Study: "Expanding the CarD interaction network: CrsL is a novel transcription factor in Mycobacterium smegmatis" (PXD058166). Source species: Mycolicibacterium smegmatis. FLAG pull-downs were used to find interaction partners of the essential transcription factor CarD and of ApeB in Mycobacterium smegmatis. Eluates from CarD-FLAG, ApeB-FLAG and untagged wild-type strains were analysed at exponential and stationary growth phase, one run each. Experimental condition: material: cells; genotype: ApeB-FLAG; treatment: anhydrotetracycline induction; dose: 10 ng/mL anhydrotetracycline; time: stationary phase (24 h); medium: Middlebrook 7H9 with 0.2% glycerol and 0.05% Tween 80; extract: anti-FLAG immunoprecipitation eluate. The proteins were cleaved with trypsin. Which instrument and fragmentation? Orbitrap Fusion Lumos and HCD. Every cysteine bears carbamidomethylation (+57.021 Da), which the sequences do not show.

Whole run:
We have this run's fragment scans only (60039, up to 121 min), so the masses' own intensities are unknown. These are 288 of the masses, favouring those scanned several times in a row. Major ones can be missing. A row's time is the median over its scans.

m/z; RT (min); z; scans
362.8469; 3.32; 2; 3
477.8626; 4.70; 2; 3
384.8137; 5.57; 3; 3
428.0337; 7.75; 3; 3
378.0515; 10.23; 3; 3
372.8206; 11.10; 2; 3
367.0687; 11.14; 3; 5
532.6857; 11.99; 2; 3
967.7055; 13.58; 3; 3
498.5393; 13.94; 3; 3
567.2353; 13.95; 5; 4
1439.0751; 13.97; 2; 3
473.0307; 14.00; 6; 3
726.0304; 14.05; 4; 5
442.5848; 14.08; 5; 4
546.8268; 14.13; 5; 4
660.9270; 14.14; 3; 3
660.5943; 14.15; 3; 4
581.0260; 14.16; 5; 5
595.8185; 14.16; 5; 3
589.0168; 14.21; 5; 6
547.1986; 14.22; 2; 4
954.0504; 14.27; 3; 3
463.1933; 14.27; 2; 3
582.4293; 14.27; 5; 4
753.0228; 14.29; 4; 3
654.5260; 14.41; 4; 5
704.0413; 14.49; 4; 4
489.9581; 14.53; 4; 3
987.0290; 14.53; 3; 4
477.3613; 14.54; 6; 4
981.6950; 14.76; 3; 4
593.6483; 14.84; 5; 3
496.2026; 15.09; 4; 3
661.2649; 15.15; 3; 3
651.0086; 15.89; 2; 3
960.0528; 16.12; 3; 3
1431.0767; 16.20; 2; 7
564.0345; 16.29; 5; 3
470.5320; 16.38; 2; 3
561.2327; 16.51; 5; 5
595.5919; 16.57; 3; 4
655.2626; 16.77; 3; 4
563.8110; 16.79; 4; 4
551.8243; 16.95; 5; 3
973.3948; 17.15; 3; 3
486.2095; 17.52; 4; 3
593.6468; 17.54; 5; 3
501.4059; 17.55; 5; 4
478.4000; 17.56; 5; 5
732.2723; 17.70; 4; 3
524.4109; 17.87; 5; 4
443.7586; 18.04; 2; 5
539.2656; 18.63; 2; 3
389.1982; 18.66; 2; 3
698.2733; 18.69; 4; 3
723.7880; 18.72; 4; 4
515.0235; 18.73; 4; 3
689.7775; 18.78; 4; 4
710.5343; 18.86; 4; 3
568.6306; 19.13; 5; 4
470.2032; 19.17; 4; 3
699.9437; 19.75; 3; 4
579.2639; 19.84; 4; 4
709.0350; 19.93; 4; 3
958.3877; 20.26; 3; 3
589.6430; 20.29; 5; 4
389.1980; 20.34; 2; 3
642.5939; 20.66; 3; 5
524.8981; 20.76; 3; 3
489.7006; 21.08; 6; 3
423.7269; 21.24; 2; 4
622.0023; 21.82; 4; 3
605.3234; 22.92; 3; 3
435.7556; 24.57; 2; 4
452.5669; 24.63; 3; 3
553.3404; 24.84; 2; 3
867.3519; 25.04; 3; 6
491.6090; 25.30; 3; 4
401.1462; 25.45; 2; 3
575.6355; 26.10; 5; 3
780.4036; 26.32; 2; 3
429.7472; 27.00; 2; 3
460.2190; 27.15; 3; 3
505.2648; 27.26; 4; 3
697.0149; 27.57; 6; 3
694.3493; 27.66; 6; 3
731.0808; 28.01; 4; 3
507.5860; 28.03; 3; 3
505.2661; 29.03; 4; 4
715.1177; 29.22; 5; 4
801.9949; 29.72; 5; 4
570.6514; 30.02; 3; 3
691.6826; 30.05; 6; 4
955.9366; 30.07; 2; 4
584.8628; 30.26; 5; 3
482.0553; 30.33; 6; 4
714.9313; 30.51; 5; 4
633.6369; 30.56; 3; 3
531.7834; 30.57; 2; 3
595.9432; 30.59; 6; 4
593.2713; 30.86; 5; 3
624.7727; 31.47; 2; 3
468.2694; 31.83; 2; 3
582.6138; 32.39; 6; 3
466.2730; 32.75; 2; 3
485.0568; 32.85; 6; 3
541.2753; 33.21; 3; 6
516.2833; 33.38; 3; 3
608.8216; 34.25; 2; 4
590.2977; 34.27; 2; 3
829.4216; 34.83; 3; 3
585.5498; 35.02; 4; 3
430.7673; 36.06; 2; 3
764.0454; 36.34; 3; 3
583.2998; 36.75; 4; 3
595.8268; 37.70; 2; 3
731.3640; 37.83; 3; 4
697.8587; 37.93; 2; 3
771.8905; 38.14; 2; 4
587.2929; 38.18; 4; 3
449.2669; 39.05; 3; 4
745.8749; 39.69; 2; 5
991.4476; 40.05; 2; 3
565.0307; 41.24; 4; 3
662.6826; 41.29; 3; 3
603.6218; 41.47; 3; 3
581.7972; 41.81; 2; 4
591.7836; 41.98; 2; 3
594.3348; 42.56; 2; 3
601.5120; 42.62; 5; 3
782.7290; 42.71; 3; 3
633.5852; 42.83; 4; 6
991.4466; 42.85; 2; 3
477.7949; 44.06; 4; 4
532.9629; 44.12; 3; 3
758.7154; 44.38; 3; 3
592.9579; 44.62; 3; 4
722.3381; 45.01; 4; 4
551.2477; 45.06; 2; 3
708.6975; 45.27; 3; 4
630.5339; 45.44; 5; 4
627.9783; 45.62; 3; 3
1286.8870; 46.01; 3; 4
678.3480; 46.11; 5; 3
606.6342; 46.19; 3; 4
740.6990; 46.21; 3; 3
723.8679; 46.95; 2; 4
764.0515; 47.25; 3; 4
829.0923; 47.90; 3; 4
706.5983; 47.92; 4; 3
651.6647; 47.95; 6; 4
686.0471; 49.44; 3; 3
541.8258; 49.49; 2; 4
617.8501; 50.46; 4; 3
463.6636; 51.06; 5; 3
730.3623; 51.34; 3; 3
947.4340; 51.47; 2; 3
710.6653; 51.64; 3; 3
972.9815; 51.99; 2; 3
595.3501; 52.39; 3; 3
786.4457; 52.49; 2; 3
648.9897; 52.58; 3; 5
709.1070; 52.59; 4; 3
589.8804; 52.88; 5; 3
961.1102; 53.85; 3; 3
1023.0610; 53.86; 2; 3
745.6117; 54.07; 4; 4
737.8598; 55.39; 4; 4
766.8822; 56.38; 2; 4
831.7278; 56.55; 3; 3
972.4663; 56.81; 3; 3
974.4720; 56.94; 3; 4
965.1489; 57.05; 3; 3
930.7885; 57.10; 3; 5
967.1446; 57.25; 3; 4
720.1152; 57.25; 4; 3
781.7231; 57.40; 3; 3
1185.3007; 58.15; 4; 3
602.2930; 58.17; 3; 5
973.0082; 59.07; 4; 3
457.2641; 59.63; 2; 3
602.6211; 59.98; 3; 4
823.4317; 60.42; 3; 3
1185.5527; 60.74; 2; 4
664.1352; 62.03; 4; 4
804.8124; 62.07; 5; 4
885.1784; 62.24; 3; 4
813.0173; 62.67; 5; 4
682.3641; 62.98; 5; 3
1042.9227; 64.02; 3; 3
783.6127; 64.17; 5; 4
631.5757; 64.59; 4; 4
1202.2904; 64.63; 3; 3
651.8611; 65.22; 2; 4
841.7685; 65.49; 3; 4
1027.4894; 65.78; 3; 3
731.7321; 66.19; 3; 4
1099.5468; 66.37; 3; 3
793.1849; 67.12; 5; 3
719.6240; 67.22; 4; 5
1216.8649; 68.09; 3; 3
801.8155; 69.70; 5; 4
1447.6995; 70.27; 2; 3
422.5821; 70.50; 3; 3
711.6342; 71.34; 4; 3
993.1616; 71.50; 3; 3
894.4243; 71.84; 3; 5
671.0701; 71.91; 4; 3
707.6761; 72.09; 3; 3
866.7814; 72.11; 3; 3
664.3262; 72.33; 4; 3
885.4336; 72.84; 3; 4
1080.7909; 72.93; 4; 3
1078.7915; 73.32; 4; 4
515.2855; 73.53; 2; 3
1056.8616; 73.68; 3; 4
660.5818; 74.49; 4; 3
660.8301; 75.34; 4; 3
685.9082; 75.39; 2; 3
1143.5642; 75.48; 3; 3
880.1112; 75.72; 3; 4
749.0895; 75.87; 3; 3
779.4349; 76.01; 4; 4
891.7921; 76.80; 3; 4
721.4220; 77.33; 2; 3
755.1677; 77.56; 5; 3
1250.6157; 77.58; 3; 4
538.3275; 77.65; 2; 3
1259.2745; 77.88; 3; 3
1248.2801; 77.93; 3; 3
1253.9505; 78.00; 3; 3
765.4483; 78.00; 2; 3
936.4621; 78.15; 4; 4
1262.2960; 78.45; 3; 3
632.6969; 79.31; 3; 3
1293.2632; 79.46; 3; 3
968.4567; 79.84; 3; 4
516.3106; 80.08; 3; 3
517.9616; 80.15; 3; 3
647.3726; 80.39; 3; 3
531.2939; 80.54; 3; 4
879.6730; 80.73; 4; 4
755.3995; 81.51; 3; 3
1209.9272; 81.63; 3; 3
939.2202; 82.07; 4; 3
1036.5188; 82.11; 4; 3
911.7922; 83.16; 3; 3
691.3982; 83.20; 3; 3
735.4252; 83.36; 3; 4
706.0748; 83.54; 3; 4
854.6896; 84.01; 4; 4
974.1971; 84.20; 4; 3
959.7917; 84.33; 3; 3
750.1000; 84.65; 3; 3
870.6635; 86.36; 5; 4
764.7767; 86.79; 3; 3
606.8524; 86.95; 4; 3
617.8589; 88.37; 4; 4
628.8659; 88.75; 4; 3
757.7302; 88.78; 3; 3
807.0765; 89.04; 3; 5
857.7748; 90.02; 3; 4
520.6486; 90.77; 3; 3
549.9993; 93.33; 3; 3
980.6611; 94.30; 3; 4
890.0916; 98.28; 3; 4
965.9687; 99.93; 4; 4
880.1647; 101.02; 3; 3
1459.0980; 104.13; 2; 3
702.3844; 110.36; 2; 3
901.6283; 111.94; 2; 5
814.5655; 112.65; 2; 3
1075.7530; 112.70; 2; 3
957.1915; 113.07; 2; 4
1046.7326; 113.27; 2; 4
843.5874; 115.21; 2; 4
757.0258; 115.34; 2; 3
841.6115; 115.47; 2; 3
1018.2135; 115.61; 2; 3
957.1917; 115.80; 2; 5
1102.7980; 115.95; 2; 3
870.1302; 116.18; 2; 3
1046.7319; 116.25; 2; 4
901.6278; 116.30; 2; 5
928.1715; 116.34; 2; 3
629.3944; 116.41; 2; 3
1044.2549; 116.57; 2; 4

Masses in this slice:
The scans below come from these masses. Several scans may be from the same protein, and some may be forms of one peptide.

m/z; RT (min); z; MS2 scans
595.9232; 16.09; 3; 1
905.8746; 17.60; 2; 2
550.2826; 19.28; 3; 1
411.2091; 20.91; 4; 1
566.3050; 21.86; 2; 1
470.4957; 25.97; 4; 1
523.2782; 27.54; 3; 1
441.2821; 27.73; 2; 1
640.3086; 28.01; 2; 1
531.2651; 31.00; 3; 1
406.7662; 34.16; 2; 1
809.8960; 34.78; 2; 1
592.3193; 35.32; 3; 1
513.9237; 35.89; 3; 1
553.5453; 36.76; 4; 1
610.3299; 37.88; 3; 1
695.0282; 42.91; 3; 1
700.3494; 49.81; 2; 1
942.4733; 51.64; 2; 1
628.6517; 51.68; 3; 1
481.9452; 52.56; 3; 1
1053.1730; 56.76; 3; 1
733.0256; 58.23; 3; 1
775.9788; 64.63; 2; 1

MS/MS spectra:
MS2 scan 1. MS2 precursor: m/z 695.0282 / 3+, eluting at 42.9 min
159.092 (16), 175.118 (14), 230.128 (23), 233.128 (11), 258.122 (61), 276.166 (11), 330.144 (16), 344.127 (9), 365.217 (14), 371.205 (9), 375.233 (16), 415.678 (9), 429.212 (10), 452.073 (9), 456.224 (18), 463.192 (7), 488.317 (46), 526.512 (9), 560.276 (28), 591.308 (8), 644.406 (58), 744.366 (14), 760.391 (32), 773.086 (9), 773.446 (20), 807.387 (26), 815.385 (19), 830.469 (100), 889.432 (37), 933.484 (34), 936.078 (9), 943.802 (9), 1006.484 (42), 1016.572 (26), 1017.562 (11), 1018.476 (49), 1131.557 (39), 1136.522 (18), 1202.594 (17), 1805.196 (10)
Sequence: AKYDLSEPYSVGEGVIVTR
Certainty: confident, 99%
Source protein: ABC amino acid transporter, permease component (MSMEI_6142, I7GAJ0)
What each peak is:
175.118	y1
276.166	y2
375.233	y3
488.317	y4
644.406	y6
773.446	y7
830.469	y8
1016.572	y10
591.308	b5
807.387	b7
1136.522	b10-H2O

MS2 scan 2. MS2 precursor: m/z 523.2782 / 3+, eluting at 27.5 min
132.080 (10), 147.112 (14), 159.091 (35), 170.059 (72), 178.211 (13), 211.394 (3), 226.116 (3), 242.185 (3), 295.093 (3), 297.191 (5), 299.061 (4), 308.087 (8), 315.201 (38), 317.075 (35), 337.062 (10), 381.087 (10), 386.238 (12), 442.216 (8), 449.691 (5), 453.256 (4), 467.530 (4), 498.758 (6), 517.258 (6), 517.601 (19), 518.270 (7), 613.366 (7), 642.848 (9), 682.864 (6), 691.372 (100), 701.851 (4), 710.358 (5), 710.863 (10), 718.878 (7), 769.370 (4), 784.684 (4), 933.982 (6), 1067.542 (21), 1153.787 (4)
Sequence: WPIRGESENLAPAK
Certainty: fairly confident, 90%
Source protein: Glucose-1-phosphate adenylyltransferase (glgC, A0R2E1)
What each peak is:
147.112	y1
315.201	y3
386.238	y4
613.366	y6
642.848	y12++
691.372	y13++
297.191	y3-H2O
682.864	y13-NH3++
517.601	precursor-NH3+++
159.091	immonium W

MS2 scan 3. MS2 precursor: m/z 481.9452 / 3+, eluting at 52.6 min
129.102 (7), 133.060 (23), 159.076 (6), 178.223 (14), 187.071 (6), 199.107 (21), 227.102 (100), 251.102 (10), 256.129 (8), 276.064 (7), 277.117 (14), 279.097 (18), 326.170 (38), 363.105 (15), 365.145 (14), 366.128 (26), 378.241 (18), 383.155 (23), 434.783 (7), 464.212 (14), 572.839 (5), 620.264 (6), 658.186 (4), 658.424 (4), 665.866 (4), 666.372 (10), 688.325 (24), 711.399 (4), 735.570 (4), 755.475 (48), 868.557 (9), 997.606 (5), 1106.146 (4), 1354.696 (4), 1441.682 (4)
Sequence: IGEFELPELLKR
Certainty: confident, 99%
Source protein: amidase (MSMEG_6673, A0R6U3)
What each peak is:
658.424	y5
755.475	y6
378.241	y6++
868.557	y7
434.783	y7++
997.606	y8
572.839	y9++
665.866	y11++

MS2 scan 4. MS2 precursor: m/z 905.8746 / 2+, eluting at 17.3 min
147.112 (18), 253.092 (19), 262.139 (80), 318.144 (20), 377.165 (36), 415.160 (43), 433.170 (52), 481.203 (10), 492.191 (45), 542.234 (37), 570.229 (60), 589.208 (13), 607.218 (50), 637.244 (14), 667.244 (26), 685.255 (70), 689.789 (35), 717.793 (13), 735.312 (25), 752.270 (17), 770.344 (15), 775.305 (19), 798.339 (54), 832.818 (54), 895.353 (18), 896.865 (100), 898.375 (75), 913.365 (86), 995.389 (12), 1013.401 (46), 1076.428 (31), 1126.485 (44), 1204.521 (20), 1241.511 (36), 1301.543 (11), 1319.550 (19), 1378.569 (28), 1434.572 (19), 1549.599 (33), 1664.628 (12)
Sequence: no peptide assigned

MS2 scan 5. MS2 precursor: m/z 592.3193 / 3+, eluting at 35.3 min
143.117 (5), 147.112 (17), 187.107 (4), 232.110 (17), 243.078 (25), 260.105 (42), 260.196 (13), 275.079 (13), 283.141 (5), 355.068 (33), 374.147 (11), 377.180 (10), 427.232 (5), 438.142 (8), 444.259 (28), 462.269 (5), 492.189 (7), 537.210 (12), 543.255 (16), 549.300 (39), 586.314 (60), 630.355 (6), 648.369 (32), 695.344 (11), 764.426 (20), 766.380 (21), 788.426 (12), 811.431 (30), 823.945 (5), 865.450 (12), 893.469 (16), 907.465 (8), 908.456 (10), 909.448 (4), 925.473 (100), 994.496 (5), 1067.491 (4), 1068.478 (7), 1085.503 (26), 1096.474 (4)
Sequence: QAGARVEAVEGFTQAIK
Certainty: fairly confident, 90%
Source protein: ABC amino acid transporter, permease component (MSMEI_6142, I7GAJ0)
What each peak is:
147.112	y1
260.196	y2
764.426	y7
893.469	y8
788.426	y15++
823.945	y16++
695.344	b7-NH3
766.380	b8-NH3
865.450	b9-NH3
994.496	b10-NH3
586.314	precursor-H2O+++
377.180	int FTQ

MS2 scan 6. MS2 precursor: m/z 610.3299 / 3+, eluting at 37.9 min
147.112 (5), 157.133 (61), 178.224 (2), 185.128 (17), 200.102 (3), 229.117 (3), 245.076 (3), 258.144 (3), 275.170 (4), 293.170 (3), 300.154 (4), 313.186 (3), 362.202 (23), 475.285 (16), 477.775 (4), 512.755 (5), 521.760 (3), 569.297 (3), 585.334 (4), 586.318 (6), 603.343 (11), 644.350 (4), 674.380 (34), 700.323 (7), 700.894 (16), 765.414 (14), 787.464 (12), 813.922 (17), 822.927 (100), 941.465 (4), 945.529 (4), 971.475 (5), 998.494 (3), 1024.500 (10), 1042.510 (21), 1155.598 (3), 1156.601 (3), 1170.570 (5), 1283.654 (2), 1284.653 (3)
Sequence: ALDELRADGTLAQISQK
Certainty: confident, 99%
Source protein: ABC amino acid transporter, permease component (MSMEI_6142, I7GAJ0)
What each peak is:
147.112	y1
275.170	y2
362.202	y3
475.285	y4
603.343	y5
674.380	y6
787.464	y7
945.529	y9
644.350	y12++
700.894	y13++
765.414	y14++
822.927	y15++
185.128	b2
300.154	b3
941.465	b9
1042.510	b10
521.760	b10++
1155.598	b11
258.144	y2-NH3
585.334	y5-H2O
586.318	y5-NH3
293.170	y5-H2O++
813.922	y15-H2O++
1024.500	b10-H2O
512.755	b10-H2O++
569.297	b11-H2O++
157.133	a2
200.102	int AQ
229.117	int LD
245.076	int DE
313.186	int LAQ
1156.601	b11 M+1

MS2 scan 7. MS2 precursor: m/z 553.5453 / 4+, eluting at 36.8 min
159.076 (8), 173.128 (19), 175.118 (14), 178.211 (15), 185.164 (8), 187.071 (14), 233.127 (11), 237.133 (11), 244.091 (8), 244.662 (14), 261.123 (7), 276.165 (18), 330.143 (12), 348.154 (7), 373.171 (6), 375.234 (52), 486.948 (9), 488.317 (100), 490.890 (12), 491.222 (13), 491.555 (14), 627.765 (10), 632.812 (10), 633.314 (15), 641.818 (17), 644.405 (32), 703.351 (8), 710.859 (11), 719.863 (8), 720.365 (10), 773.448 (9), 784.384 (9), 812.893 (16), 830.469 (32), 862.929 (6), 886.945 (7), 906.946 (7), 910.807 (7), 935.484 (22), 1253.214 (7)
Relative to scan 1, this peptide measures about 128.09 Da heavier. Shared peaks include scan 1's y1, y2, y3, y4, y6, y7 and y8. Shifted by that mass: scan 1's b7 to 935.484 (b8 here).
Sequence: KAKYDLSEPYSVGEGVIVTR
Certainty: confident, 99%
Source protein: ABC amino acid transporter, permease component (MSMEI_6142, I7GAJ0)
What each peak is:
175.118	y1
276.165	y2
375.234	y3
488.317	y4
244.662	y4++
644.405	y6
773.448	y7
830.469	y8
935.484	b8
641.818	b11++
719.863	b13++
784.384	b14++
812.893	b15++
632.812	b11-H2O++
710.859	b13-H2O++
159.076	int GE-CO
187.071	int GE
233.127	int PY-CO
244.091	int GEG
261.123	int PY
330.143	int PYS-H2O
348.154	int PYS
373.171	int SVGE
633.314	b11-H2O++ M+1
720.365	b13++ M+1

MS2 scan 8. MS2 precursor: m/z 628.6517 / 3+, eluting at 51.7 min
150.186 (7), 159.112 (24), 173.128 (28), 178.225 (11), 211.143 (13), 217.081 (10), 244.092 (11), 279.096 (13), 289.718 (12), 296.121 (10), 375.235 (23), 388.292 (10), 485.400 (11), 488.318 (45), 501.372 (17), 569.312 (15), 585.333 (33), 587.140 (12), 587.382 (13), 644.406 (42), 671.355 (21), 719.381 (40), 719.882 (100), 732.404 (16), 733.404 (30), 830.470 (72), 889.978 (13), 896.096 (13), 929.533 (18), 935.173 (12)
Compared with scan 1, this peptide measures about 199.13 Da lighter. Shared peaks include that scan's y3, y4, y6 and y8.
Sequence: YDLSEPYSVGEGVIVTR
Certainty: fairly confident, 90%
Source protein: ABC amino acid transporter, permease component (MSMEI_6142, I7GAJ0)
What each peak is:
375.235	y3
488.318	y4
587.382	y5
644.406	y6
830.470	y8
929.533	y9
279.096	b2
244.092	int GEG

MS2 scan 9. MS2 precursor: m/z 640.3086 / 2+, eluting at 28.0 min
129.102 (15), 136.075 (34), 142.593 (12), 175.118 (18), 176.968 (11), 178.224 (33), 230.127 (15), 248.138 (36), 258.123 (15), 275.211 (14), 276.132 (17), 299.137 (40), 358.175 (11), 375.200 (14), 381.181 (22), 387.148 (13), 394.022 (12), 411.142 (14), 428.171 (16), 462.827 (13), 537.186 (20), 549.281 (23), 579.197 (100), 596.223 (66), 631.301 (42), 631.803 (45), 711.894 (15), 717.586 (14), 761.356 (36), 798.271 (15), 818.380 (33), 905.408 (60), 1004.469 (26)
Sequence: QFVSGPDTAMAR
Certainty: confident, 99%
Source protein: Peptidase M20 domain-containing protein 2 (MSMEG_1679, A0QT17)
What each peak is:
175.118	y1
549.281	y5
761.356	y7
381.181	y7++
818.380	y8
905.408	y9
1004.469	y10
276.132	b2
375.200	b3
258.123	b2-H2O
358.175	b3-NH3
248.138	a2
631.301	precursor-H2O++
631.803	precursor-H2O++ M+1

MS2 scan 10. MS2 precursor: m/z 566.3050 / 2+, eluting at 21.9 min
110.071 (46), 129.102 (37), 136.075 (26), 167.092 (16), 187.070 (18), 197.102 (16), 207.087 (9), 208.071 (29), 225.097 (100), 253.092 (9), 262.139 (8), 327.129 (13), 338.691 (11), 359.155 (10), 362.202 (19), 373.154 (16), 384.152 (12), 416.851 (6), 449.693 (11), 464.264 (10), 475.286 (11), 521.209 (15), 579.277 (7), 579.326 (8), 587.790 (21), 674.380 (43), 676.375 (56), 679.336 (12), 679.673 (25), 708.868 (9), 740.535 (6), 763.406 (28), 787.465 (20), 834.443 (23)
Relative to scan 6, this peptide measures about 697.37 Da lighter. Recurring here: scan 6's y3, y4, y6 and y7.
Sequence: ADGTLAQISQK
Certainty: confident, 99%
Source protein: ABC amino acid transporter, permease component (MSMEI_6142, I7GAJ0)
What each peak is:
362.202	y3
475.286	y4
674.380	y6
787.465	y7
187.070	b2
129.102	y1-H2O
464.264	y9-H2O++
327.129	b4-H2O
Likely also present: SHPGGGDHVFIQGHASPGIYAR (4+), giving b2 225.097, y5 579.326, y6 676.375, y7 763.406, y8 834.443

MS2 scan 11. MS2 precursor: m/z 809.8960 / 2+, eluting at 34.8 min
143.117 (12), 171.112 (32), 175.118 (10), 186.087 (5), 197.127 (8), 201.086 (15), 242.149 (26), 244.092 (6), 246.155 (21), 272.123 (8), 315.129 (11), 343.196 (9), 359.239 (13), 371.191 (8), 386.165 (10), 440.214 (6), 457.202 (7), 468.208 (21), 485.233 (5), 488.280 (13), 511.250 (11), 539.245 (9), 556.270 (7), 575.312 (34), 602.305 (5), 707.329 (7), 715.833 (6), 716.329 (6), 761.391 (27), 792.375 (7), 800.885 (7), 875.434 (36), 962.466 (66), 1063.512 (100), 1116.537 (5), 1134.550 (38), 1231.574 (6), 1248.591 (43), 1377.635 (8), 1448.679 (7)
Sequence: VAAENATSNWSEIAR
Certainty: confident, 99%
Source protein: ABC amino acid transporter, permease component (MSMEI_6142, I7GAJ0)
What each peak is:
175.118	y1
246.155	y2
359.239	y3
488.280	y4
575.312	y5
761.391	y6
875.434	y7
962.466	y8
1063.512	y9
1134.550	y10
1248.591	y11
1377.635	y12
1448.679	y13
171.112	b2
242.149	b3
371.191	b4
485.233	b5
556.270	b6
1116.537	y10-H2O
1231.574	y11-NH3
715.833	y13-H2O++
716.329	y13-NH3++
468.208	b5-NH3
539.245	b6-NH3
143.117	a2
343.196	a4
800.885	precursor-H2O++
186.087	int NA
201.086	int AE
244.092	int EN
272.123	int AAE
315.129	int AEN
386.165	int AAEN

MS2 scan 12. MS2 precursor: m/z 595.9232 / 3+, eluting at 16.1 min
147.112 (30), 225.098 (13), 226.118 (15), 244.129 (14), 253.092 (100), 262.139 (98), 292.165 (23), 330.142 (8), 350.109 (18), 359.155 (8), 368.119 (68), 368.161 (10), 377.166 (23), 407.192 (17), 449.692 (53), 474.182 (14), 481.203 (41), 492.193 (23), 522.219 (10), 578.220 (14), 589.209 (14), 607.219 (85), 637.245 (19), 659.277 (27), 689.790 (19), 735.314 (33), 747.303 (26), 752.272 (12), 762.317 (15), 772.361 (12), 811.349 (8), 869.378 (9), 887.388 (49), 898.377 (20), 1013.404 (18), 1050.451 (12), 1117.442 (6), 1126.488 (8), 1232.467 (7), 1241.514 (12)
Sequence: no reliable match

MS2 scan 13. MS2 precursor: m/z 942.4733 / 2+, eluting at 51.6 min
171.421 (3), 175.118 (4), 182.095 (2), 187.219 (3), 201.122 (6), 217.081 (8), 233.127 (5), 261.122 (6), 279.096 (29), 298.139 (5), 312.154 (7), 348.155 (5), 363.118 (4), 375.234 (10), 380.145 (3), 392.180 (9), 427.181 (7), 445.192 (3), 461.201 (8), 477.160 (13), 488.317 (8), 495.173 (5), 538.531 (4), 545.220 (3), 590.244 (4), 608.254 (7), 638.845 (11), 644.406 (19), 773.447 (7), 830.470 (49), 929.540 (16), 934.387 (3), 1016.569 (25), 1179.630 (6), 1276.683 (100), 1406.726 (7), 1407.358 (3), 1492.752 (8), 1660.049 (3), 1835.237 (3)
Same neutral mass as scan 8, at another charge and at about the same time. Shared peaks include that scan's b2, y3, y4, y6, y8 and y9.
Sequence: YDLSEPYSVGEGVIVTR
Certainty: confident, 99%
Source protein: ABC amino acid transporter, permease component (MSMEI_6142, I7GAJ0)
What each peak is:
175.118	y1
375.234	y3
488.317	y4
644.406	y6
773.447	y7
830.470	y8
929.540	y9
1016.569	y10
1179.630	y11
1276.683	y12
638.845	y12++
1492.752	y14
279.096	b2
392.180	b3
608.254	b5
461.201	b4-H2O
590.244	b5-H2O
201.122	int LS
217.081	int SE
233.127	int PY-CO
261.122	int PY
348.155	int PYS
445.192	int DLSE

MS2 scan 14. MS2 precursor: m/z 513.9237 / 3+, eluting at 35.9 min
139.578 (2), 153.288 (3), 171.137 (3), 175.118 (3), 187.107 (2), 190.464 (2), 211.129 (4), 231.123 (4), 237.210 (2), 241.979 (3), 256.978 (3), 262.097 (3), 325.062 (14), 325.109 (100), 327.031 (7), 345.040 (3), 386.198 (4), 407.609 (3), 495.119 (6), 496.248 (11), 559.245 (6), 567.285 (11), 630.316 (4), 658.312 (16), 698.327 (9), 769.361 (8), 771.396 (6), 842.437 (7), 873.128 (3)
Sequence: TRDDAVIAMASAYR
Certainty: confident, 99%
Source protein: Transcriptional regulator, TetR family protein (MSMEG_1397, A0QS95)
What each peak is:
175.118	y1
496.248	y4
567.285	y5
698.327	y6
769.361	y7
559.245	b5
658.312	b6
771.396	b7
386.198	b7++
842.437	b8
630.316	a6

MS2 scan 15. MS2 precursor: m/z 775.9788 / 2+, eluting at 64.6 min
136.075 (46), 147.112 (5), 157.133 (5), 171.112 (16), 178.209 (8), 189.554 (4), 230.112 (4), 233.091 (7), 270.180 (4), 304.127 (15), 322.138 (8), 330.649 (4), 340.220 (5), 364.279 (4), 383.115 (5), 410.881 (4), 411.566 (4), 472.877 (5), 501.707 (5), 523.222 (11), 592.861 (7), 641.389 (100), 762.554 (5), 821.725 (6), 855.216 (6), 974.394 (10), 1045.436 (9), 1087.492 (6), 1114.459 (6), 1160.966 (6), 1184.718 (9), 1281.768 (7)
Sequence: VAVPPLSNTLISLVK
Certainty: fairly confident, 90%
Source protein: ABC amino acid transporter, permease component (MSMEI_6142, I7GAJ0)
What each peak is:
147.112	y1
1184.718	y11
592.861	y11++
1281.768	y12
641.389	y12++
171.112	b2
270.180	b3

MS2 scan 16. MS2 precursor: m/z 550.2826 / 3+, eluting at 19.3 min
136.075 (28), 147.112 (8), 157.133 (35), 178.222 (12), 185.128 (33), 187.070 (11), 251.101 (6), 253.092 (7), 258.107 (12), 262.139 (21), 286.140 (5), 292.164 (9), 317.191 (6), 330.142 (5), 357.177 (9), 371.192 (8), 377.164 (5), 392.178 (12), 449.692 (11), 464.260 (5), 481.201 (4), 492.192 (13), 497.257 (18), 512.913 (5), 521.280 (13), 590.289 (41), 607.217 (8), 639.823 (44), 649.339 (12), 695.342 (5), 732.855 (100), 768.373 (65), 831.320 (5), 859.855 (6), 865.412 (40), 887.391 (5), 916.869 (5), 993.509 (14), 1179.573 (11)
Sequence: IAGEVGEKSEQGFAAR
Certainty: confident, 99%
Source protein: ABC amino acid transporter, permease component (MSMEI_6142, I7GAJ0)
What each peak is:
317.191	y3
464.260	y4
521.280	y5
649.339	y6
865.412	y8
993.509	y9
497.257	y9++
1179.573	y11
590.289	y11++
639.823	y12++
732.855	y14++
768.373	y15++
185.128	b2
371.192	b4
695.342	y13-H2O++
157.133	a2
187.070	int GE
258.107	int EQ
286.140	int GEV
357.177	int AGEV

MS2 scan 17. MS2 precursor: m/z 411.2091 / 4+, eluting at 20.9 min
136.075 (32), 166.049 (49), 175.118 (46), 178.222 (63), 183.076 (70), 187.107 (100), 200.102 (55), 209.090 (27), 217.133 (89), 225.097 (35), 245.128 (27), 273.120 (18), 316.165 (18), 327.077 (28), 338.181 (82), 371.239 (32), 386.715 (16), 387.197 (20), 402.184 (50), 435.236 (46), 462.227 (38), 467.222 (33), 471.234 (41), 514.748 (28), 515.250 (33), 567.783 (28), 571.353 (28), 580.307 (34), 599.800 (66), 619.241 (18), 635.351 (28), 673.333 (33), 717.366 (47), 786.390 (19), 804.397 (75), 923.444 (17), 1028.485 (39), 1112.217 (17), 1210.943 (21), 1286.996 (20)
Sequence: AQPFAVSHSHIEYR
Certainty: confident, 99%
Source protein: Peptidase M20 domain-containing protein 2 (MSMEG_1679, A0QT17)
What each peak is:
175.118	y1
338.181	y2
467.222	y3
580.307	y4
717.366	y5
804.397	y6
471.234	y7++
1028.485	y8
514.748	y8++
599.800	y10++
673.333	y11++
200.102	b2
786.390	y6-H2O
923.444	y7-H2O
462.227	y7-H2O++
183.076	b2-NH3
187.107	int VS
217.133	int PF-CO
225.097	int SH
245.128	int PF
316.165	int PFA
136.075	immonium Y
515.250	y8++ M+1

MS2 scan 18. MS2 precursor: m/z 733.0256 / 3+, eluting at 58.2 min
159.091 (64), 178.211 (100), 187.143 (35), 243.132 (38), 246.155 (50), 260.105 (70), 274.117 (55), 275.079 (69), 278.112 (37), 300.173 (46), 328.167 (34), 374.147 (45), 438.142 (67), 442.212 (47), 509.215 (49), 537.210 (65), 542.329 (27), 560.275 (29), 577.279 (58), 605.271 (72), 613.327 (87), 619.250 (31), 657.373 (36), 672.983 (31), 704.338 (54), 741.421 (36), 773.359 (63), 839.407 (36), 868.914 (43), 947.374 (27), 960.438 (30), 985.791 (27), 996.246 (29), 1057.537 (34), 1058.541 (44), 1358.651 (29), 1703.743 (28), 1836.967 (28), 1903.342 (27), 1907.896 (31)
Sequence: ELFAAAENALDNVAAHAGADAR
Certainty: tentative, 60%
Source protein: Two-component system sensor kinase (MSMEG_3239, A0QXB4), if the peptide is right
What each peak is:
246.155	y2
560.275	y6
839.407	y9
868.914	y18++
243.132	b2
1358.651	b13

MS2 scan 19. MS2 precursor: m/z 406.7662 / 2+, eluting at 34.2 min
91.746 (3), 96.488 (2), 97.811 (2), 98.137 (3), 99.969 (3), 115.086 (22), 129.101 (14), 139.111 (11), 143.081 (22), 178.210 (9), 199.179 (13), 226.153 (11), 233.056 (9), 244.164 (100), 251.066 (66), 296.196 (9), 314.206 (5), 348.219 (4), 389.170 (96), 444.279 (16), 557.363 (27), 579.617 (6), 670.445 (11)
Sequence: AAILSIPK
Certainty: confident, 99%
Source protein: ABC amino acid transporter, permease component (MSMEI_6142, I7GAJ0)
What each peak is:
244.164	y2
444.279	y4
557.363	y5
670.445	y6
143.081	b2
129.101	y1-H2O
226.153	y2-H2O
115.086	a2
296.196	int ILS-H2O
314.206	int ILS

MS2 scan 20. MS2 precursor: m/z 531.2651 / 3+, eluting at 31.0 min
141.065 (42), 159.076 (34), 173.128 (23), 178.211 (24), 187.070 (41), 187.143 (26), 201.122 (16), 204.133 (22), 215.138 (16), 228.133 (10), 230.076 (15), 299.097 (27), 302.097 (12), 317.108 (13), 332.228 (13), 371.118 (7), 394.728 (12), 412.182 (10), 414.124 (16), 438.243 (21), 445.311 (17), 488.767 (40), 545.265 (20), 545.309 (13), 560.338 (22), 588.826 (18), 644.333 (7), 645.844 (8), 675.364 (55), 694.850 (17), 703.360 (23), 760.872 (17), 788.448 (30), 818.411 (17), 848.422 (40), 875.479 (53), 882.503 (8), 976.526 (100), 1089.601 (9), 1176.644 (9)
Sequence: ADDNSITSLDDLKGK
Certainty: confident, 99%
Source protein: ABC amino acid transporter, permease component (MSMEI_6142, I7GAJ0)
What each peak is:
204.133	y2
332.228	y3
445.311	y4
560.338	y5
675.364	y6
788.448	y7
394.728	y7++
875.479	y8
438.243	y8++
976.526	y9
488.767	y9++
1089.601	y10
545.309	y10++
1176.644	y11
588.826	y11++
645.844	y12++
703.360	y13++
760.872	y14++
187.070	b2
302.097	b3
694.850	y13-NH3++
159.076	a2
173.128	int SI-CO
187.143	int IT-CO
201.122	int SI
215.138	int IT
230.076	int DN
299.097	int DNS-H2O
317.108	int DNS

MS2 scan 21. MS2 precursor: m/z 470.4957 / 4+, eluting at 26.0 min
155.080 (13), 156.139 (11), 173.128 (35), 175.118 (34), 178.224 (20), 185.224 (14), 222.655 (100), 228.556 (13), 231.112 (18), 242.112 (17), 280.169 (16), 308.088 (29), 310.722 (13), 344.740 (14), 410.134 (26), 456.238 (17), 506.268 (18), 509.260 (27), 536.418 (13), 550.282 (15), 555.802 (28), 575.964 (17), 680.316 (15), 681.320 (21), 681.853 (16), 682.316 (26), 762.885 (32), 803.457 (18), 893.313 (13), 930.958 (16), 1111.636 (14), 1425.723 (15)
Sequence: GPSLYNHVHSLDDLRR
Certainty: confident, 99%
Source protein: Transcriptional regulator, TetR family protein (MSMEG_1397, A0QS95)
What each peak is:
175.118	y1
222.655	y3++
280.169	y4++
506.268	y8++
555.802	y9++
762.885	y12++
456.238	y15++++
155.080	b2
242.112	b3

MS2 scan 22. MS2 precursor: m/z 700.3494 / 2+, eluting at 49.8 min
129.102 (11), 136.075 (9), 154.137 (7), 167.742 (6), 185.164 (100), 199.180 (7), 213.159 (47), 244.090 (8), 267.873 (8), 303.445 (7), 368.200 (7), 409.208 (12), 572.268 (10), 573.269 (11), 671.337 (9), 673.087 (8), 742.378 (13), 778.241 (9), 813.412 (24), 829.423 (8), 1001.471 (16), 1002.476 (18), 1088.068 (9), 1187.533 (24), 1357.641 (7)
Sequence: LVADGMAAVYDFK
Certainty: confident, 99%
Source protein: Glucose-1-phosphate adenylyltransferase (glgC, A0R2E1)
What each peak is:
409.208	y3
572.268	y4
671.337	y5
742.378	y6
813.412	y7
1001.471	y9
1187.533	y11
213.159	b2
129.102	y1-H2O
185.164	a2
244.090	int ADG
136.075	immonium Y
1002.476	y9 M+1

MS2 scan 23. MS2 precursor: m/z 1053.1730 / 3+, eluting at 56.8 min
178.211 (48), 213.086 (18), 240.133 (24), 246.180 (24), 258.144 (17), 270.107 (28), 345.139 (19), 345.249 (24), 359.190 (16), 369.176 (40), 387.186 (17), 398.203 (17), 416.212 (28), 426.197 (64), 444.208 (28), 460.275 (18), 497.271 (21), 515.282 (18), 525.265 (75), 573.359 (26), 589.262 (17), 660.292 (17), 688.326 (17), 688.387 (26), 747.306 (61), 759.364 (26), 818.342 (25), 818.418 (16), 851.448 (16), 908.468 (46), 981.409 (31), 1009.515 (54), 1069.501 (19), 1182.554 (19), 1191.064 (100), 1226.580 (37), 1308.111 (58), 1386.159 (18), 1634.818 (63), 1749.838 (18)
Sequence: VGTEGVYAPFSYHDPATNELTGYDIDVVK
Certainty: confident, 99%
Source protein: ABC amino acid transporter, permease component (MSMEI_6142, I7GAJ0)
What each peak is:
246.180	y2
345.249	y3
460.275	y4
573.359	y5
688.387	y6
851.448	y7
908.468	y8
1009.515	y9
1634.818	y15
1749.838	y16
1191.064	y21++
1226.580	y22++
1308.111	y23++
1386.159	y25++
258.144	b3
387.186	b4
444.208	b5
1182.554	y21-NH3++
240.133	b3-H2O
369.176	b4-H2O
426.197	b5-H2O
525.265	b6-H2O
688.326	b7-H2O
759.364	b8-H2O
359.190	a4
416.212	a5
213.086	int DP
345.139	int TNE
747.306	int PFSYHD

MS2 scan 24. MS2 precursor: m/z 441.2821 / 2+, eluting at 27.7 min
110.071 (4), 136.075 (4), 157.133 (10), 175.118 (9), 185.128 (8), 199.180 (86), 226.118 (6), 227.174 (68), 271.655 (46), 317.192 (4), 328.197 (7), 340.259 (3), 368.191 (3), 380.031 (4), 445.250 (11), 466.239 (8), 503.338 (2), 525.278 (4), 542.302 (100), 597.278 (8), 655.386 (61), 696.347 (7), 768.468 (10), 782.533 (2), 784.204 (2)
Sequence: IILPQAAR
Certainty: confident, 99%
Source protein: ABC amino acid transporter, permease component (MSMEI_6142, I7GAJ0)
What each peak is:
175.118	y1
317.192	y3
445.250	y4
542.302	y5
271.655	y5++
655.386	y6
328.197	y6++
768.468	y7
227.174	b2
340.259	b3
525.278	y5-NH3
199.180	a2
226.118	int PQ
368.191	int PQAA

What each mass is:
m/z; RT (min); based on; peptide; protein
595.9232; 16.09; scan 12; no label; -
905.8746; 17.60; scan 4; no label; -
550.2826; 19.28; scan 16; IAGEVGEKSEQGFAAR; ABC amino acid transporter, permease component (I7GAJ0)
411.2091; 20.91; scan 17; AQPFAVSHSHIEYR; Peptidase M20 domain-containing protein 2 (A0QT17)
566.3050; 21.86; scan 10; ADGTLAQISQK; ABC amino acid transporter, permease component (I7GAJ0)
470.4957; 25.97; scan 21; GPSLYNHVHSLDDLRR; Transcriptional regulator, TetR family protein (A0QS95)
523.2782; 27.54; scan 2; WPIRGESENLAPAK; glgC
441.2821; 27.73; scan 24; IILPQAAR; ABC amino acid transporter, permease component (I7GAJ0)
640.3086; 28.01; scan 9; QFVSGPDTAMAR; Peptidase M20 domain-containing protein 2 (A0QT17)
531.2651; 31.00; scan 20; ADDNSITSLDDLKGK; ABC amino acid transporter, permease component (I7GAJ0)
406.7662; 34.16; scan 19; AAILSIPK; ABC amino acid transporter, permease component (I7GAJ0)
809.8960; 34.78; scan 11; VAAENATSNWSEIAR; ABC amino acid transporter, permease component (I7GAJ0)
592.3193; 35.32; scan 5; QAGARVEAVEGFTQAIK; ABC amino acid transporter, permease component (I7GAJ0)
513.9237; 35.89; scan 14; TRDDAVIAMASAYR; Transcriptional regulator, TetR family protein (A0QS95)
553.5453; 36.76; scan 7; KAKYDLSEPYSVGEGVIVTR; ABC amino acid transporter, permease component (I7GAJ0)
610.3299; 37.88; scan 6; ALDELRADGTLAQISQK; ABC amino acid transporter, permease component (I7GAJ0)
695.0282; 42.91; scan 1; AKYDLSEPYSVGEGVIVTR; ABC amino acid transporter, permease component (I7GAJ0)
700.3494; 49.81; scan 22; LVADGMAAVYDFK; glgC
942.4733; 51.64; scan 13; YDLSEPYSVGEGVIVTR; ABC amino acid transporter, permease component (I7GAJ0)
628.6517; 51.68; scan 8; YDLSEPYSVGEGVIVTR; ABC amino acid transporter, permease component (I7GAJ0)
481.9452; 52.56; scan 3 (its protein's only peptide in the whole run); IGEFELPELLKR; amidase (A0R6U3) (rests on one peptide)
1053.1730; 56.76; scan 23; VGTEGVYAPFSYHDPATNELTGYDIDVVK; ABC amino acid transporter, permease component (I7GAJ0)
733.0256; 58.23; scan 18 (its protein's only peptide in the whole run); ELFAAAENALDNVAAHAGADAR (uncertain); Two-component system sensor kinase (A0QXB4), if the peptide is right (rests on one peptide)
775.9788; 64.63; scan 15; VAVPPLSNTLISLVK; ABC amino acid transporter, permease component (I7GAJ0)

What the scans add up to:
- Scans 1, 5, 6, 7, 8, 10, 11, 13, 15, 16, 19, 20, 23 and 24: 13 peptides of ABC amino acid transporter, permease component (MSMEI_6142, I7GAJ0). These scans cover residues 41-69, 112-178, 209-224, 236-252, 380-387 and 407-429 of its 491 residues.
- Scans 2 and 22: 2 peptides of Glucose-1-phosphate adenylyltransferase (glgC, A0R2E1). These scans cover residues 233-245 and 290-303 of its 404 residues.
- Scans 9 and 17: 2 peptides of Peptidase M20 domain-containing protein 2 (MSMEG_1679, A0QT17). These scans cover residues 161-174 and 300-311 of its 385 residues.
- Scans 14 and 21: 2 peptides of Transcriptional regulator, TetR family protein (MSMEG_1397, A0QS95). These scans cover residues 43-58 and 80-93 of its 191 residues.